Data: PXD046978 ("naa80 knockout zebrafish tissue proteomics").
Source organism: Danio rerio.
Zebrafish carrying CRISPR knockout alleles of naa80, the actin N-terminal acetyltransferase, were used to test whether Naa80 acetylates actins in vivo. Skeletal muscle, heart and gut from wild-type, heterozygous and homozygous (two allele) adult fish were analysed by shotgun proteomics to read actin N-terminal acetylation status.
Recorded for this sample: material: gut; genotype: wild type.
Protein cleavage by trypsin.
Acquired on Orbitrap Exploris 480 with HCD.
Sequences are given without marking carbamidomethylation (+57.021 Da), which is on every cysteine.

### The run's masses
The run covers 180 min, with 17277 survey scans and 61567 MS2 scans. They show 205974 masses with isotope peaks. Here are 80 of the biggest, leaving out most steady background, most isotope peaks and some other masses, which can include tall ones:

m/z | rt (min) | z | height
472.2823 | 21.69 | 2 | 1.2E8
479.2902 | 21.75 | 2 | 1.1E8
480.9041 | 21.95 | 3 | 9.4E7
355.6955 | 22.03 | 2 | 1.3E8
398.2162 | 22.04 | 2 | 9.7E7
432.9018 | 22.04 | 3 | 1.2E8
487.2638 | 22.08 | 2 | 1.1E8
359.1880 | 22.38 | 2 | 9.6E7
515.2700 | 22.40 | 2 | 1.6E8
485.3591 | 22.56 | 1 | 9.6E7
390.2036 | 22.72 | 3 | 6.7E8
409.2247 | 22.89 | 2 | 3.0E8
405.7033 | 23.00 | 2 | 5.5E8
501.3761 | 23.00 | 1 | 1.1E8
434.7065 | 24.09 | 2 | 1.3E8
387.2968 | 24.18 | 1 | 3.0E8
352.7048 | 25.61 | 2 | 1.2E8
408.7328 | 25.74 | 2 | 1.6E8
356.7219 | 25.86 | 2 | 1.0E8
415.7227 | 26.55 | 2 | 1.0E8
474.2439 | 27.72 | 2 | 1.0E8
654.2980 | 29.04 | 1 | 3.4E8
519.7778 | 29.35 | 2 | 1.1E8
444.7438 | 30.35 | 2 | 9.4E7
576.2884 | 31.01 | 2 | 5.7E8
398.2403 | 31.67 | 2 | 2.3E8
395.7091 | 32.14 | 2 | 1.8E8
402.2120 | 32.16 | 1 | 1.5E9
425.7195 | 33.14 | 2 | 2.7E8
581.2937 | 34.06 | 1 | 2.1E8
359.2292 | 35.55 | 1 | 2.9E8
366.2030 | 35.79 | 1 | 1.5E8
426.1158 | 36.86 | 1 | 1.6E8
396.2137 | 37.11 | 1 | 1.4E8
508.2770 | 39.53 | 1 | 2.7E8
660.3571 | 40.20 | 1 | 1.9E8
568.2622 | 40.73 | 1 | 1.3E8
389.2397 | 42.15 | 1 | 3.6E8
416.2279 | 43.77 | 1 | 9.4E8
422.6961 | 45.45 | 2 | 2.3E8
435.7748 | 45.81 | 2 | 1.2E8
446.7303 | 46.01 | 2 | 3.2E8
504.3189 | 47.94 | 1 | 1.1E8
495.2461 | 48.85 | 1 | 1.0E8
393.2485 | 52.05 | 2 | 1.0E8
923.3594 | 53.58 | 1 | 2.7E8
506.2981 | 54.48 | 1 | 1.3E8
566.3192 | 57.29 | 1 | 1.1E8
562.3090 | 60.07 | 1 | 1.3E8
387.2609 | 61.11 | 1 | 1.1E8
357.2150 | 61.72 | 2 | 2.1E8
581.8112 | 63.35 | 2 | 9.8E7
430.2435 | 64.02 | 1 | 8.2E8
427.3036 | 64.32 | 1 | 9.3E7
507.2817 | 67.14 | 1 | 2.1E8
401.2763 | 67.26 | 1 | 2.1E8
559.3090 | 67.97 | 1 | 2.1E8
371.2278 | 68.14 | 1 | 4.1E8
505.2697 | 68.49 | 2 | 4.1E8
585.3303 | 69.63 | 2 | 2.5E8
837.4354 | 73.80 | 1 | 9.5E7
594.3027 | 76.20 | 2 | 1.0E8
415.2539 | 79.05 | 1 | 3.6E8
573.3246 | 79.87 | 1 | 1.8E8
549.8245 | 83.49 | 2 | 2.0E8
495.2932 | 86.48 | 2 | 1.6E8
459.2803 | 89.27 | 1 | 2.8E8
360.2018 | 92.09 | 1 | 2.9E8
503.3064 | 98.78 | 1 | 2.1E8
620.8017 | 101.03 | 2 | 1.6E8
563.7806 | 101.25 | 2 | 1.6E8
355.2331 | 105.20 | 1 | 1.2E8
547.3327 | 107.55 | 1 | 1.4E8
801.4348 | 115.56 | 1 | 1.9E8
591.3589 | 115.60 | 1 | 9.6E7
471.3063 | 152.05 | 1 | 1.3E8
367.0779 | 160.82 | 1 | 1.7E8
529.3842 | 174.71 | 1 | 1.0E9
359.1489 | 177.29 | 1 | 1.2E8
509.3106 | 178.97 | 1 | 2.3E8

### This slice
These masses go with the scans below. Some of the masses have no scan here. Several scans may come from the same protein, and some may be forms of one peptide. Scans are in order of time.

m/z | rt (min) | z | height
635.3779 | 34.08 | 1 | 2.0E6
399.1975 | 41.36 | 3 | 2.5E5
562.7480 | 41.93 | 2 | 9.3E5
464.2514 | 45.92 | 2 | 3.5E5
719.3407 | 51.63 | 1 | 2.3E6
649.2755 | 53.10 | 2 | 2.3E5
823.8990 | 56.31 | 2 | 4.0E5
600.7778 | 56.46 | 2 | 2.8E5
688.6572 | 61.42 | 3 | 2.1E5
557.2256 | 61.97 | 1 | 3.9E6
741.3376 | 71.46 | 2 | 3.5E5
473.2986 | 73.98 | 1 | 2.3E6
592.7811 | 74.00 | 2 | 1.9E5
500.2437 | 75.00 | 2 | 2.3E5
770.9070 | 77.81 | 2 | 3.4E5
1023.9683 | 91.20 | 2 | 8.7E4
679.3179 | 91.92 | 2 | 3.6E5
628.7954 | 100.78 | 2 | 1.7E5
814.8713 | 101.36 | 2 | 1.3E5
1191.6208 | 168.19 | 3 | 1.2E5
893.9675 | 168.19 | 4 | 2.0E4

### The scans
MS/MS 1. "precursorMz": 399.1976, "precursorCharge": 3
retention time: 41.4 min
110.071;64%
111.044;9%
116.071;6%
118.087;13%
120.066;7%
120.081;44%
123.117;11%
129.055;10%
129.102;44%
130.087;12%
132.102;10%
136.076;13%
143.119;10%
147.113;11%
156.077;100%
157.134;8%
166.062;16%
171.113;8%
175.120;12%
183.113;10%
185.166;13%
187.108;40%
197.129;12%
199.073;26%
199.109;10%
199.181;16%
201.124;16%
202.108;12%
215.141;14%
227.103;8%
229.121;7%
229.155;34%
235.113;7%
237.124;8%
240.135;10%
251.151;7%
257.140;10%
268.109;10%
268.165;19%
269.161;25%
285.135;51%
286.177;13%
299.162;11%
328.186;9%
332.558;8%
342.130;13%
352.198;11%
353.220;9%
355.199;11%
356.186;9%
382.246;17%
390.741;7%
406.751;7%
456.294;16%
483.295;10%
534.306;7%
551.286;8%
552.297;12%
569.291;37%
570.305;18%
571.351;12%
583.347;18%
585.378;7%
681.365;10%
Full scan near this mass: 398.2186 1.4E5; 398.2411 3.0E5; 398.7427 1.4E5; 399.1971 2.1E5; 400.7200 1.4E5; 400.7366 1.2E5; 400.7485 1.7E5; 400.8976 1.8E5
Explained peaks: no assignments
Rank 1: no reliable match

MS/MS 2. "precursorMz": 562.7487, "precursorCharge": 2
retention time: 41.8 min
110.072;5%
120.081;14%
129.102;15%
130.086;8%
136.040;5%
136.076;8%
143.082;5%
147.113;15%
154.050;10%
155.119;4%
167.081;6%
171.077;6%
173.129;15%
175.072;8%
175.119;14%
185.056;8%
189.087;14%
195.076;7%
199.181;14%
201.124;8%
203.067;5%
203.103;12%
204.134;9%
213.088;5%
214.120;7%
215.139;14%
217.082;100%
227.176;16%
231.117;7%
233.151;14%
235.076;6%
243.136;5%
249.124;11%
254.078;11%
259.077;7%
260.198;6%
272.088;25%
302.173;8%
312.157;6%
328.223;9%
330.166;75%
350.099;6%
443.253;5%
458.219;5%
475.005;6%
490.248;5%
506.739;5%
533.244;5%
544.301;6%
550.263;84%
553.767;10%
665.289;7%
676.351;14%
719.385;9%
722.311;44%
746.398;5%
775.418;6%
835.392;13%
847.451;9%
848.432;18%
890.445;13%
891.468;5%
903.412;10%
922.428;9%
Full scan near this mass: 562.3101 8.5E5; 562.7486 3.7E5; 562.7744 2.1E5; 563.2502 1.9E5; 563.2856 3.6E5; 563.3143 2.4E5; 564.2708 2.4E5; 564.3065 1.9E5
Explained peaks:
* 175.119 = y1
* 550.263 = y4
* 665.289 = y5
* 722.311 = y6
* 835.392 = y7
* 922.428 = y8
* 203.067 = b2
* 185.056 = b2-H2O
* 272.088 = b3-H2O
* 175.072 = a2
* 136.076 = immonium Y
Rank 1: DSSLGDPYDR (0.99)

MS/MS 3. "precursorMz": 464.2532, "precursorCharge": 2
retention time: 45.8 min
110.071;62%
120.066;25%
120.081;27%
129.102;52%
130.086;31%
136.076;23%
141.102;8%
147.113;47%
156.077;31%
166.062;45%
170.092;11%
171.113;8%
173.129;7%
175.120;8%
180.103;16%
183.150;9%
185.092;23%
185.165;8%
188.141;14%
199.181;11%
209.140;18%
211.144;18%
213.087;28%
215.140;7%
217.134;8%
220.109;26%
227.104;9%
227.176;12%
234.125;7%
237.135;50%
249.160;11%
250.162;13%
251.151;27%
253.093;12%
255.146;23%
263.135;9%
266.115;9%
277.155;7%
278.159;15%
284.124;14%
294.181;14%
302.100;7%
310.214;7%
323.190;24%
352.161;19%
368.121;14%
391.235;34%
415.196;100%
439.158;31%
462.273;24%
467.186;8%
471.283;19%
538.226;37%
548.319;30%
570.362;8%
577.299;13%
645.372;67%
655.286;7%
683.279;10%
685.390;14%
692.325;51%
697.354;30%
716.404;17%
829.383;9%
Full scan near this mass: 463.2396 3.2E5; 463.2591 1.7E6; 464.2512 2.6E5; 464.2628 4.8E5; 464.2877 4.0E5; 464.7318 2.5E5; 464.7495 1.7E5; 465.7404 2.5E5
Explained peaks: no assignments
Rank 1: unidentified

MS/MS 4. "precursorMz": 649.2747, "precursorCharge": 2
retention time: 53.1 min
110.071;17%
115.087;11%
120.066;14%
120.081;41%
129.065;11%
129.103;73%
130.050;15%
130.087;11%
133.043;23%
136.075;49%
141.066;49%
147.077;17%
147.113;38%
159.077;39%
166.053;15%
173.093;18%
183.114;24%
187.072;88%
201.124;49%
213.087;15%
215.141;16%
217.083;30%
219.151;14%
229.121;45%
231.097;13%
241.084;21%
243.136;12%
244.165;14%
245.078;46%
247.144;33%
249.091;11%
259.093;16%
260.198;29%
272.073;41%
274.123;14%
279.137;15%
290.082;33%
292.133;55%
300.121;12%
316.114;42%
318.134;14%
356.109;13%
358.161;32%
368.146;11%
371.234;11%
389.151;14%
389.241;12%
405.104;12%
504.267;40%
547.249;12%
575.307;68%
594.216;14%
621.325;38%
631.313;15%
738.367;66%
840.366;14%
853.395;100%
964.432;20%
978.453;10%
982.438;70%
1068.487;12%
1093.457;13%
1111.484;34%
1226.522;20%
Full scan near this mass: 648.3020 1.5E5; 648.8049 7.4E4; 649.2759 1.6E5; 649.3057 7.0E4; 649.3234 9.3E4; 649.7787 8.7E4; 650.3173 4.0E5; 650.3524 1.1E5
Explained peaks:
* 147.113 = y1
* 260.198 = y2
* 389.241 = y3
* 504.267 = y4
* 575.307 = y5
* 738.367 = y6
* 853.395 = y7
* 982.438 = y8
* 1111.484 = y9
* 187.072 = b2
* 316.114 = b3
* 129.103 = y1-H2O
* 130.087 = y1-NH3
* 371.234 = y3-H2O
* 964.432 = y8-H2O
* 159.077 = a2
* 215.141 = int EL-CO
* 217.083 = int DE-CO
* 231.097 = int EE-CO
* 241.084 = int EE-H2O
* 243.136 = int EL
* 245.078 = int DE
* 259.093 = int EE
* 358.161 = int DEL
* 136.075 = immonium Y
Rank 1: ADEEDYADELK (0.99)

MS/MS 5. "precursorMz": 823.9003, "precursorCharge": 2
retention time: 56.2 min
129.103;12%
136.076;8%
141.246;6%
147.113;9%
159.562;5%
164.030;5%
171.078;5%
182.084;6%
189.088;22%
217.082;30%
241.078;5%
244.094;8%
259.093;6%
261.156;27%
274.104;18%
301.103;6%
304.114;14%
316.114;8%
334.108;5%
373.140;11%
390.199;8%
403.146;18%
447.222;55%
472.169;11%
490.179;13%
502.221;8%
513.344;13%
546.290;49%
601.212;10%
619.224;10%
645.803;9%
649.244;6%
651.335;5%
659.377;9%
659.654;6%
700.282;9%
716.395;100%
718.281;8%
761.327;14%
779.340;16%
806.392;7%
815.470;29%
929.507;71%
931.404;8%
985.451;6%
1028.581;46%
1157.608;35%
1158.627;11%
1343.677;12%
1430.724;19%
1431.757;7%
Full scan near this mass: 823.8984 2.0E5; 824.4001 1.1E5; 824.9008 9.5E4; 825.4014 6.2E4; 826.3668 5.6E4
Explained peaks:
* 147.113 = y1
* 261.156 = y3
* 390.199 = y4
* 447.222 = y5
* 546.290 = y6
* 659.377 = y7
* 716.395 = y8
* 815.470 = y9
* 929.507 = y10
* 1028.581 = y11
* 1157.608 = y12
* 1343.677 = y14
* 1430.724 = y15
* 217.082 = b2
* 304.114 = b3
* 490.179 = b5
* 619.224 = b6
* 931.404 = b9
* 129.103 = y1-H2O
* 472.169 = b5-H2O
* 601.212 = b6-H2O
* 700.282 = b7-H2O
* 189.088 = a2
* 244.094 = int GEG
* 259.093 = int EE
* 274.104 = int ESG
* 316.114 = int GEE
* 403.146 = int ESGE
Rank 1: SESGEEVNVGIVGEGGK (0.99)

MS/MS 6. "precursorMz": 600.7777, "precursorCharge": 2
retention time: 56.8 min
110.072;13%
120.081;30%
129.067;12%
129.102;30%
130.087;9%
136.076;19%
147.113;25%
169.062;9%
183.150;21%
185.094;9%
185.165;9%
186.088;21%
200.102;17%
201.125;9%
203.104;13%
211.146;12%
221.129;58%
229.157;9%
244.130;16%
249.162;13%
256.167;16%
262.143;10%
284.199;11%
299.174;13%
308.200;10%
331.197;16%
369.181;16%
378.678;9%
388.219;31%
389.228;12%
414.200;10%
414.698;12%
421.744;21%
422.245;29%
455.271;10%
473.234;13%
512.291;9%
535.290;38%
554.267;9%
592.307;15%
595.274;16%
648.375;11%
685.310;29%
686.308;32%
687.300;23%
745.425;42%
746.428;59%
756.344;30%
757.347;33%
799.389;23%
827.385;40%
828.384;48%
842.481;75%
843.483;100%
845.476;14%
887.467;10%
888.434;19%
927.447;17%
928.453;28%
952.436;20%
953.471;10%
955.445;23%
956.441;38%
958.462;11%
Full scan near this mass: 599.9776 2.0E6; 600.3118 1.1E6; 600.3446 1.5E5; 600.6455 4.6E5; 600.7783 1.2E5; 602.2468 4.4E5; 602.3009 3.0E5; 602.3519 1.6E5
Explained peaks:
* 147.113 = y1
* 595.274 = y5
* 952.436 = y8
* 129.102 = y1-H2O
* 130.087 = y1-NH3
* 888.434 = y8-CH4SO
* 221.129 = a2
* 120.081 = immonium F
Rank 1: TFDEIVM[+15.9949]DSK (0.90)
Looks chimeric with: GQMRPDAAQPPIFGPSK [z=3] - b2 186.088, y3 331.197, y4 388.219, y5 535.290, y6 648.375, b6 685.310, y7 745.425, b7 756.344, b8 827.385, y8 842.481, b9 955.445

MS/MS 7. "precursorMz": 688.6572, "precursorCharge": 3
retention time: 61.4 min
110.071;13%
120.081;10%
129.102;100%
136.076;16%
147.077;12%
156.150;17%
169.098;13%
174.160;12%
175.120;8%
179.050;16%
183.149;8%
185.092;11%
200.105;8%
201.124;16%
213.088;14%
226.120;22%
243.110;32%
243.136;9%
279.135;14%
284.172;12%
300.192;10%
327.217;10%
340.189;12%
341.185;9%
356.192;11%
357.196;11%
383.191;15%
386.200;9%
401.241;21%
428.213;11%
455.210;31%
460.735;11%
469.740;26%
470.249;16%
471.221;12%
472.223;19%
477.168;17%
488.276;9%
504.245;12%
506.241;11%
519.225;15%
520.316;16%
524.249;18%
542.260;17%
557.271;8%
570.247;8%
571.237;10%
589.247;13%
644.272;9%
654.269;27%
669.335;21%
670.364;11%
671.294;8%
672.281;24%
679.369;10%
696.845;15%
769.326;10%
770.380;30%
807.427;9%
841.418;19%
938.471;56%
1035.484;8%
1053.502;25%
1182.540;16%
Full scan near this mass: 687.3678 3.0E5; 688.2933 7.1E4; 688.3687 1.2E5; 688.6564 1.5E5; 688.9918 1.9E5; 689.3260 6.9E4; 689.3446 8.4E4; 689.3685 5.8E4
Explained peaks:
* 284.172 = y2
* 669.335 = y6
* 770.380 = y7
* 841.418 = y8
* 938.471 = y9
* 469.740 = y9 2+
* 1053.502 = y10
* 1182.540 = y11
* 696.845 = y13 2+
* 200.105 = b2
* 428.213 = b4
* 672.281 = b6
* 769.326 = b7
* 129.102 = y1-H2O
* 460.735 = y9-H2O 2+
* 1035.484 = y10-H2O
* 654.269 = b6-H2O
* 340.189 = int PLE
* 110.071 = immonium H
Rank 1: QADIEDPLEDPATGDNVHK (0.99)

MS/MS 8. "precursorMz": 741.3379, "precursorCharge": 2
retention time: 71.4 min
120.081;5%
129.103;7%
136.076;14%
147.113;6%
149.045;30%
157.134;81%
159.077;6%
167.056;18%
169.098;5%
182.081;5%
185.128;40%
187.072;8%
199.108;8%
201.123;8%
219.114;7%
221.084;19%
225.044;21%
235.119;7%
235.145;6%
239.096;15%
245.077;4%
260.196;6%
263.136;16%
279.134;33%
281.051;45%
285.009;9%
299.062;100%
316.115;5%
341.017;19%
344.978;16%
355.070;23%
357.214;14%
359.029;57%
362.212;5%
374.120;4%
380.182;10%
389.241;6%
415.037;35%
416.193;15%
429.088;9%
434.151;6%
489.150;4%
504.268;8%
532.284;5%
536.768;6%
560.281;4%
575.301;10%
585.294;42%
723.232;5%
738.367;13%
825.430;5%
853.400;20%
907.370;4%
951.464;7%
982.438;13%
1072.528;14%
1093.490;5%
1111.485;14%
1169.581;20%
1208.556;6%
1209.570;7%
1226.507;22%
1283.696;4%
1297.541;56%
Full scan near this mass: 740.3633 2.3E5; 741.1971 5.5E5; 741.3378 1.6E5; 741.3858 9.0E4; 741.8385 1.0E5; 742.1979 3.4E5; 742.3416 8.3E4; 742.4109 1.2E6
Compared with scan 4, this peptide measures about 184.13 Da heavier. The peaks in common include that scan's y2, y3, y4, y5, y6, y7, y8 and y9.
Explained peaks:
* 147.113 = y1
* 260.196 = y2
* 389.241 = y3
* 504.268 = y4
* 575.301 = y5
* 738.367 = y6
* 853.400 = y7
* 982.438 = y8
* 1111.485 = y9
* 1226.507 = y10
* 1297.541 = y11
* 185.128 = b2
* 907.370 = b8
* 129.103 = y1-H2O
* 157.134 = a2
* 316.115 = int ADE
* 374.120 = int DEE
* 489.150 = int DEED
* 136.076 = immonium Y
Rank 1: AIADEEDYADELK (0.99)

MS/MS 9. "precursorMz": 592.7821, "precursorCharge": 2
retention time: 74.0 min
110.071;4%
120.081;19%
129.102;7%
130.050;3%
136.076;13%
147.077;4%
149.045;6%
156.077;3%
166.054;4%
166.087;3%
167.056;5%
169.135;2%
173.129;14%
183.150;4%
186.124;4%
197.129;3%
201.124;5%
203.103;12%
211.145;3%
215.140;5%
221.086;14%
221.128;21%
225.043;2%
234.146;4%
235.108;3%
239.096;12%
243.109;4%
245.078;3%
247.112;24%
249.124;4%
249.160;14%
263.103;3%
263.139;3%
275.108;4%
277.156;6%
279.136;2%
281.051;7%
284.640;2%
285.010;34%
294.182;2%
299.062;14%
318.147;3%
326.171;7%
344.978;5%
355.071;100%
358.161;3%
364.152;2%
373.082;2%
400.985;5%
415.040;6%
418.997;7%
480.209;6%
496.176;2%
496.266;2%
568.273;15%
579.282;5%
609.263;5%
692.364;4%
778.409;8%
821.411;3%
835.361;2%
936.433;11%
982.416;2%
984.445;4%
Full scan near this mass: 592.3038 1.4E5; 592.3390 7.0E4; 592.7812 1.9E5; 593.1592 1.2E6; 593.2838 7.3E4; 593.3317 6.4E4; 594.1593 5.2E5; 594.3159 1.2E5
Explained peaks:
* 234.146 = y2
* 480.209 = y4
* 579.282 = y5
* 692.364 = y6
* 821.411 = y7
* 936.433 = y8
* 249.124 = b2
* 364.152 = b3
* 129.102 = y1-H2O
* 221.128 = a2
* 120.081 = immonium F
Rank 1: TFDEIVMDSK (0.99)

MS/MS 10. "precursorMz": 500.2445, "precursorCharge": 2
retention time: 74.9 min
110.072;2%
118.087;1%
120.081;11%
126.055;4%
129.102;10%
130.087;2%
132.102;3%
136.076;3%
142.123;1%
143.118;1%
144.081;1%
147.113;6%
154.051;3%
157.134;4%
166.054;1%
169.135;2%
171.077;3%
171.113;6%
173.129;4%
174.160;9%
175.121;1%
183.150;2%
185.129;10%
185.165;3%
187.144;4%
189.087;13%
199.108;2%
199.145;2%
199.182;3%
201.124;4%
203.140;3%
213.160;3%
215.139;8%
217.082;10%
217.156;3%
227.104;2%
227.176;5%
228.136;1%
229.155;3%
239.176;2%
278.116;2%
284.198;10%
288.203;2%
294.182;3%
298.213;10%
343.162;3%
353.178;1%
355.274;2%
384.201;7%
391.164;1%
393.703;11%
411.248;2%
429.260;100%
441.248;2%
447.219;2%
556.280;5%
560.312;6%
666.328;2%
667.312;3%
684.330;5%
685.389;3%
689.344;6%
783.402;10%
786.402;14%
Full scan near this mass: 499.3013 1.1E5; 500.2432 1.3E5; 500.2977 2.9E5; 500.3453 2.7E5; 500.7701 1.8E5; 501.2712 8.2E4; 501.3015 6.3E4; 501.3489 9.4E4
Explained peaks:
* 147.113 = y1
* 294.182 = y2
* 441.248 = y3
* 556.280 = y4
* 684.330 = y5
* 783.402 = y6
* 217.082 = b2
* 129.102 = y1-H2O
* 130.087 = y1-NH3
* 666.328 = y5-H2O
* 667.312 = y5-NH3
* 189.087 = a2
* 120.081 = immonium F
Rank 1: SEVQDFFK (0.99)

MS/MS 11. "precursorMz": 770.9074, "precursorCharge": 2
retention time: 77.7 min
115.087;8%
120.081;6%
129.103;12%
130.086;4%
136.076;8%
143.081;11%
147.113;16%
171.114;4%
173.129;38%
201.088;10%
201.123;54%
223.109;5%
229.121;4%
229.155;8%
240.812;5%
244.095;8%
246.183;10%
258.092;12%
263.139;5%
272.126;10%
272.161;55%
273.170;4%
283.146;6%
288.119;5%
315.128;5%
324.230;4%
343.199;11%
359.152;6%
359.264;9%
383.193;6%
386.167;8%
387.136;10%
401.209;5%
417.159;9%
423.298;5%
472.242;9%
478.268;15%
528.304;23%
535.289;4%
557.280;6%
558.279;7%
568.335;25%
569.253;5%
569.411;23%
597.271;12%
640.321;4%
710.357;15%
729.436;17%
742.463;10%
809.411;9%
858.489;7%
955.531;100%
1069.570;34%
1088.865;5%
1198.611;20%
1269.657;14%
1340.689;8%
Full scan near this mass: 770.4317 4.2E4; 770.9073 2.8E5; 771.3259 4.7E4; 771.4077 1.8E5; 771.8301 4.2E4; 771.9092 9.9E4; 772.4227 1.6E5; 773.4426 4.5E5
Explained peaks:
* 147.113 = y1
* 246.183 = y2
* 359.264 = y3
* 569.411 = y5
* 729.436 = y6
* 955.531 = y8
* 478.268 = y8 2+
* 1069.570 = y9
* 535.289 = y9 2+
* 1198.611 = y10
* 1269.657 = y11
* 1340.689 = y12
* 201.123 = b2
* 272.161 = b3
* 343.199 = b4
* 472.242 = b5
* 129.103 = y1-H2O
* 130.086 = y1-NH3
* 229.155 = y2-NH3
* 569.253 = b6-NH3
* 173.129 = a2
* 115.087 = int AA-CO
* 143.081 = int AA
* 201.088 = int AE
* 244.095 = int EN
* 258.092 = int CP
* 272.126 = int AAE
* 315.128 = int AEN
* 324.230 = int PLL
* 386.167 = int AAEN
* 387.136 = int PEC
* 423.298 = int PLLV
* 597.271 = int PECPL
* 710.357 = int PECPLL
Rank 1: SLAAENPECPLLVK (0.99)

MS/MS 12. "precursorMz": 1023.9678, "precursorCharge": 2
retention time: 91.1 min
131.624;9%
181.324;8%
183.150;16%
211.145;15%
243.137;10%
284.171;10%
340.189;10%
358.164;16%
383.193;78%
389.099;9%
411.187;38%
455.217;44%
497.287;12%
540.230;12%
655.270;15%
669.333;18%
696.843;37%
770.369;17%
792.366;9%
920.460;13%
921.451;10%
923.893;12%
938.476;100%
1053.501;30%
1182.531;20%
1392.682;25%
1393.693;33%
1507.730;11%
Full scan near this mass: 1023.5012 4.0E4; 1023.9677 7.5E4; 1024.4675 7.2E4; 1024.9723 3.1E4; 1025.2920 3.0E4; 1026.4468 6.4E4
Against scan 7, the neutral mass is about 17.03 Da lighter. Recurring here: scan 7's y2, y6, y7, y9, y10, y11 and y13 2+. Moved by the same mass: that scan's b4 to 411.187.
Explained peaks:
* 284.171 = y2
* 497.287 = y4
* 669.333 = y6
* 770.369 = y7
* 938.476 = y9
* 1053.501 = y10
* 1182.531 = y11
* 1392.682 = y13
* 696.843 = y13 2+
* 1507.730 = y14
* 411.187 = b4
* 540.230 = b5
* 655.270 = b6
* 920.460 = y9-H2O
* 921.451 = y9-NH3
* 383.193 = a4
* 183.150 = int PL-CO
* 211.145 = int PL
* 243.137 = int IE
* 340.189 = int PLE
* 358.164 = int DIE
* 455.217 = int IEDP
* 1393.693 = y13 13C
Rank 1: [-17.0265]-QADIEDPLEDPATGDNVHK (0.99)

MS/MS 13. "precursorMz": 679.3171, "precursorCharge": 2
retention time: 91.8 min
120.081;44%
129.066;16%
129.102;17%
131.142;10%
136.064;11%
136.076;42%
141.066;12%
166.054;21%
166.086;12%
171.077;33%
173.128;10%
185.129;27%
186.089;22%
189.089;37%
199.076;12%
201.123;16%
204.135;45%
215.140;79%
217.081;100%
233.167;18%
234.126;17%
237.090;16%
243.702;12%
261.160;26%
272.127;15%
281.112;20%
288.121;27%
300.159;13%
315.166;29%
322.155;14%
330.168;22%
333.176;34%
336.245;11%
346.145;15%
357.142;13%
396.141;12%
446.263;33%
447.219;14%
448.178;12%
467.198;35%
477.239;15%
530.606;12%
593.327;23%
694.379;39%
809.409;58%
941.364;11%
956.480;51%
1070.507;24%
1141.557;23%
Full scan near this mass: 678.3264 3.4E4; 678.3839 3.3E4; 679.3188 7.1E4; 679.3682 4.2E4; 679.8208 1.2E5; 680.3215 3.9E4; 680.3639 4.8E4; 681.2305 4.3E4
Explained peaks:
* 204.135 = y2
* 333.176 = y3
* 446.263 = y4
* 593.327 = y5
* 694.379 = y6
* 809.409 = y7
* 956.480 = y8
* 1070.507 = y9
* 1141.557 = y10
* 217.081 = b2
* 288.121 = b3
* 129.102 = y1-H2O
* 315.166 = y3-H2O
* 189.089 = a2
* 186.089 = int AN
* 233.167 = int FI-CO
* 261.160 = int FI
* 300.159 = int IEG
* 477.239 = int DTFI
* 120.081 = immonium F
Rank 1: TDANFDTFIEGK (0.99)

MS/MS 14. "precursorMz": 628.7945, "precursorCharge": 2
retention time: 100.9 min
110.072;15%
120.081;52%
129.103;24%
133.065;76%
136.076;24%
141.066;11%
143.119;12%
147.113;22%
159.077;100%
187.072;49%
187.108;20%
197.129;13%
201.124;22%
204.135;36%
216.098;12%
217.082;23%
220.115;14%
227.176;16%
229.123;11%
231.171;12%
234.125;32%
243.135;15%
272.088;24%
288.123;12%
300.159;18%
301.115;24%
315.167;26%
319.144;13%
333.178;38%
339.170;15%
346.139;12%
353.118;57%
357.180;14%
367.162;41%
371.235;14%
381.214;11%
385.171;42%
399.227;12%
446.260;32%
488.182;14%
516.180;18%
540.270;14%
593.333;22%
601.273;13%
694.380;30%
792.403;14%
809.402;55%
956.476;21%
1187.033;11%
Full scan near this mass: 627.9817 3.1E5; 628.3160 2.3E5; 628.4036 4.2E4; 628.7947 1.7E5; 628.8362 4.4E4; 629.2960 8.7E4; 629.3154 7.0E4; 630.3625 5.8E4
Against scan 13, the neutral mass is about 101.05 Da lighter. The peaks in common include that scan's y2, y3, y4, y5, y6, y7 and y8. Moved by the same mass: scan 13's b3 to 187.072 (b2 here).
Explained peaks:
* 147.113 = y1
* 204.135 = y2
* 333.178 = y3
* 446.260 = y4
* 593.333 = y5
* 694.380 = y6
* 809.402 = y7
* 956.476 = y8
* 187.072 = b2
* 301.115 = b3
* 129.103 = y1-H2O
* 187.108 = y2-NH3
* 315.167 = y3-H2O
* 159.077 = a2
* 217.082 = int DT
* 243.135 = int IE
* 300.159 = int IEG
* 120.081 = immonium F
Rank 1: DANFDTFIEGK (0.99)

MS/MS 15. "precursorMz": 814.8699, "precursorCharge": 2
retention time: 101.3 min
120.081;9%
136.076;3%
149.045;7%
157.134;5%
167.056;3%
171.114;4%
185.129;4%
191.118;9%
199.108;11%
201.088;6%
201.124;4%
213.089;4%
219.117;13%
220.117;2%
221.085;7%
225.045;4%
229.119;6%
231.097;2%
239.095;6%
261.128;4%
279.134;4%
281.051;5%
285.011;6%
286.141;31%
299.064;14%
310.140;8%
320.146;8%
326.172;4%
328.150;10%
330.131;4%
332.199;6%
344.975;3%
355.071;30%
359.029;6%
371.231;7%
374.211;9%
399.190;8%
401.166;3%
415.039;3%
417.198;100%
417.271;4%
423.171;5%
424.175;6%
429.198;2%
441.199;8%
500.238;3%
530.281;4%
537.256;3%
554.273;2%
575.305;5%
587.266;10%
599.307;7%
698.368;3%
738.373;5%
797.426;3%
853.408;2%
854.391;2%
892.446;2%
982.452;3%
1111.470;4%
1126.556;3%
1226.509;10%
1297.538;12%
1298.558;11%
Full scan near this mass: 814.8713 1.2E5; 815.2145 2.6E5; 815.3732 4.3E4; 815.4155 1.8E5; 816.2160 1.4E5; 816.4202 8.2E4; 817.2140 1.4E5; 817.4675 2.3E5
Relative to scan 8, the neutral mass is about 147.06 Da heavier. The peaks in common include scan 8's y5, y6, y7, y8, y9, y10 and y11. Shifted by that mass: scan 8's b2 to 332.199 (b3 here).
Explained peaks:
* 575.305 = y5
* 738.373 = y6
* 853.408 = y7
* 982.452 = y8
* 1111.470 = y9
* 1226.509 = y10
* 1297.538 = y11
* 219.117 = b2
* 332.199 = b3
* 371.231 = y3-H2O
* 191.118 = a2
* 120.081 = immonium F
* 136.076 = immonium Y
Rank 1: FAIADEEDYADELK (0.99)

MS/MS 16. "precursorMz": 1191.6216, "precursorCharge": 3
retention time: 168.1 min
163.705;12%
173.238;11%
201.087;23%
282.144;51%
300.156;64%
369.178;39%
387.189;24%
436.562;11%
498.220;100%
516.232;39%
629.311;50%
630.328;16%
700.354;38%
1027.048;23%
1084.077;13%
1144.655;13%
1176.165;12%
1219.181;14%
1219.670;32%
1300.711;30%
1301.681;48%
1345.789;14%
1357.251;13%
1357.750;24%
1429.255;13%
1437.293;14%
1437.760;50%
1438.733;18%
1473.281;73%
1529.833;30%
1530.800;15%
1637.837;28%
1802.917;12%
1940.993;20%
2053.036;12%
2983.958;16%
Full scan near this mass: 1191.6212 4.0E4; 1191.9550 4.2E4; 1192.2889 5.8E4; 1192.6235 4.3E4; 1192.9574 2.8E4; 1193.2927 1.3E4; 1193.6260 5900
Explained peaks:
* 1144.655 = y10
* 1802.917 = y16
* 1027.048 = y18 2+
* 1219.181 = y22 2+
* 1300.711 = y23 2+
* 1357.251 = y24 2+
* 201.087 = b2
* 300.156 = b3
* 387.189 = b4
* 516.232 = b5
* 629.311 = b6
* 700.354 = b7
* 282.144 = b3-H2O
* 369.178 = b4-H2O
* 498.220 = b5-H2O
* 1357.750 = y24 2+ 13C
Rank 1: [+42.0106]-ASVSELACIYSALILHDDEVTVTEDKLNALIK (0.90)

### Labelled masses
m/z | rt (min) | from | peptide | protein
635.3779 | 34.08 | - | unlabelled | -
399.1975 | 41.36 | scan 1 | unlabelled | -
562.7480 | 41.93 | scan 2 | DSSLGDPYDR | prss59
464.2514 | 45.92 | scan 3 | unlabelled | -
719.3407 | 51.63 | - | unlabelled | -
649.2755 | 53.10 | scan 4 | ADEEDYADELK | pdia4
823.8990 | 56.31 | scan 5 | SESGEEVNVGIVGEGGK | pdia4
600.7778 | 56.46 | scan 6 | TFDEIVM[+15.9949]DSK | pdia4
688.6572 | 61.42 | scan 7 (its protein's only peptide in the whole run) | QADIEDPLEDPATGDNVHK | atp6v0a1a (rests on one peptide)
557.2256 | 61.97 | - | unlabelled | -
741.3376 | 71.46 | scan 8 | AIADEEDYADELK | pdia4
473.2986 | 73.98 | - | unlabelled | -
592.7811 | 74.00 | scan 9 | TFDEIVMDSK | pdia4
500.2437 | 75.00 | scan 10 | SEVQDFFK | pdia4
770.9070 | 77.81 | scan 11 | SLAAENPECPLLVK | prss59
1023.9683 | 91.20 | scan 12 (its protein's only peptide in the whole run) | [-17.0265]-QADIEDPLEDPATGDNVHK | atp6v0a1a (rests on one peptide)
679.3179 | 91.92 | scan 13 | TDANFDTFIEGK | pdia4
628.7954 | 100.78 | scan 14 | DANFDTFIEGK | pdia4
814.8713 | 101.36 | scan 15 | FAIADEEDYADELK | pdia4
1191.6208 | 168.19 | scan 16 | [+42.0106]-ASVSELACIYSALILHDDEVTVTEDKLNALIK | rplp1
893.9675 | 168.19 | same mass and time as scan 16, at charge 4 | [+42.0106]-ASVSELACIYSALILHDDEVTVTEDKLNALIK | rplp1

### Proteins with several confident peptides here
- Scans 2 and 11: 2 peptides of Serine protease 16 (prss59, F1Q7G9). These scans cover residues 213-226 and 306-315 of its 488 residues.
- Scans 4, 5, 6, 8, 9, 10, 13, 14 and 15: 8 peptides of Protein disulfide-isomerase A4 (pdia4, Q1ECX9). These scans cover residues 65-76, 380-387, 447-460, 465-481 and 531-540 of its 642 residues.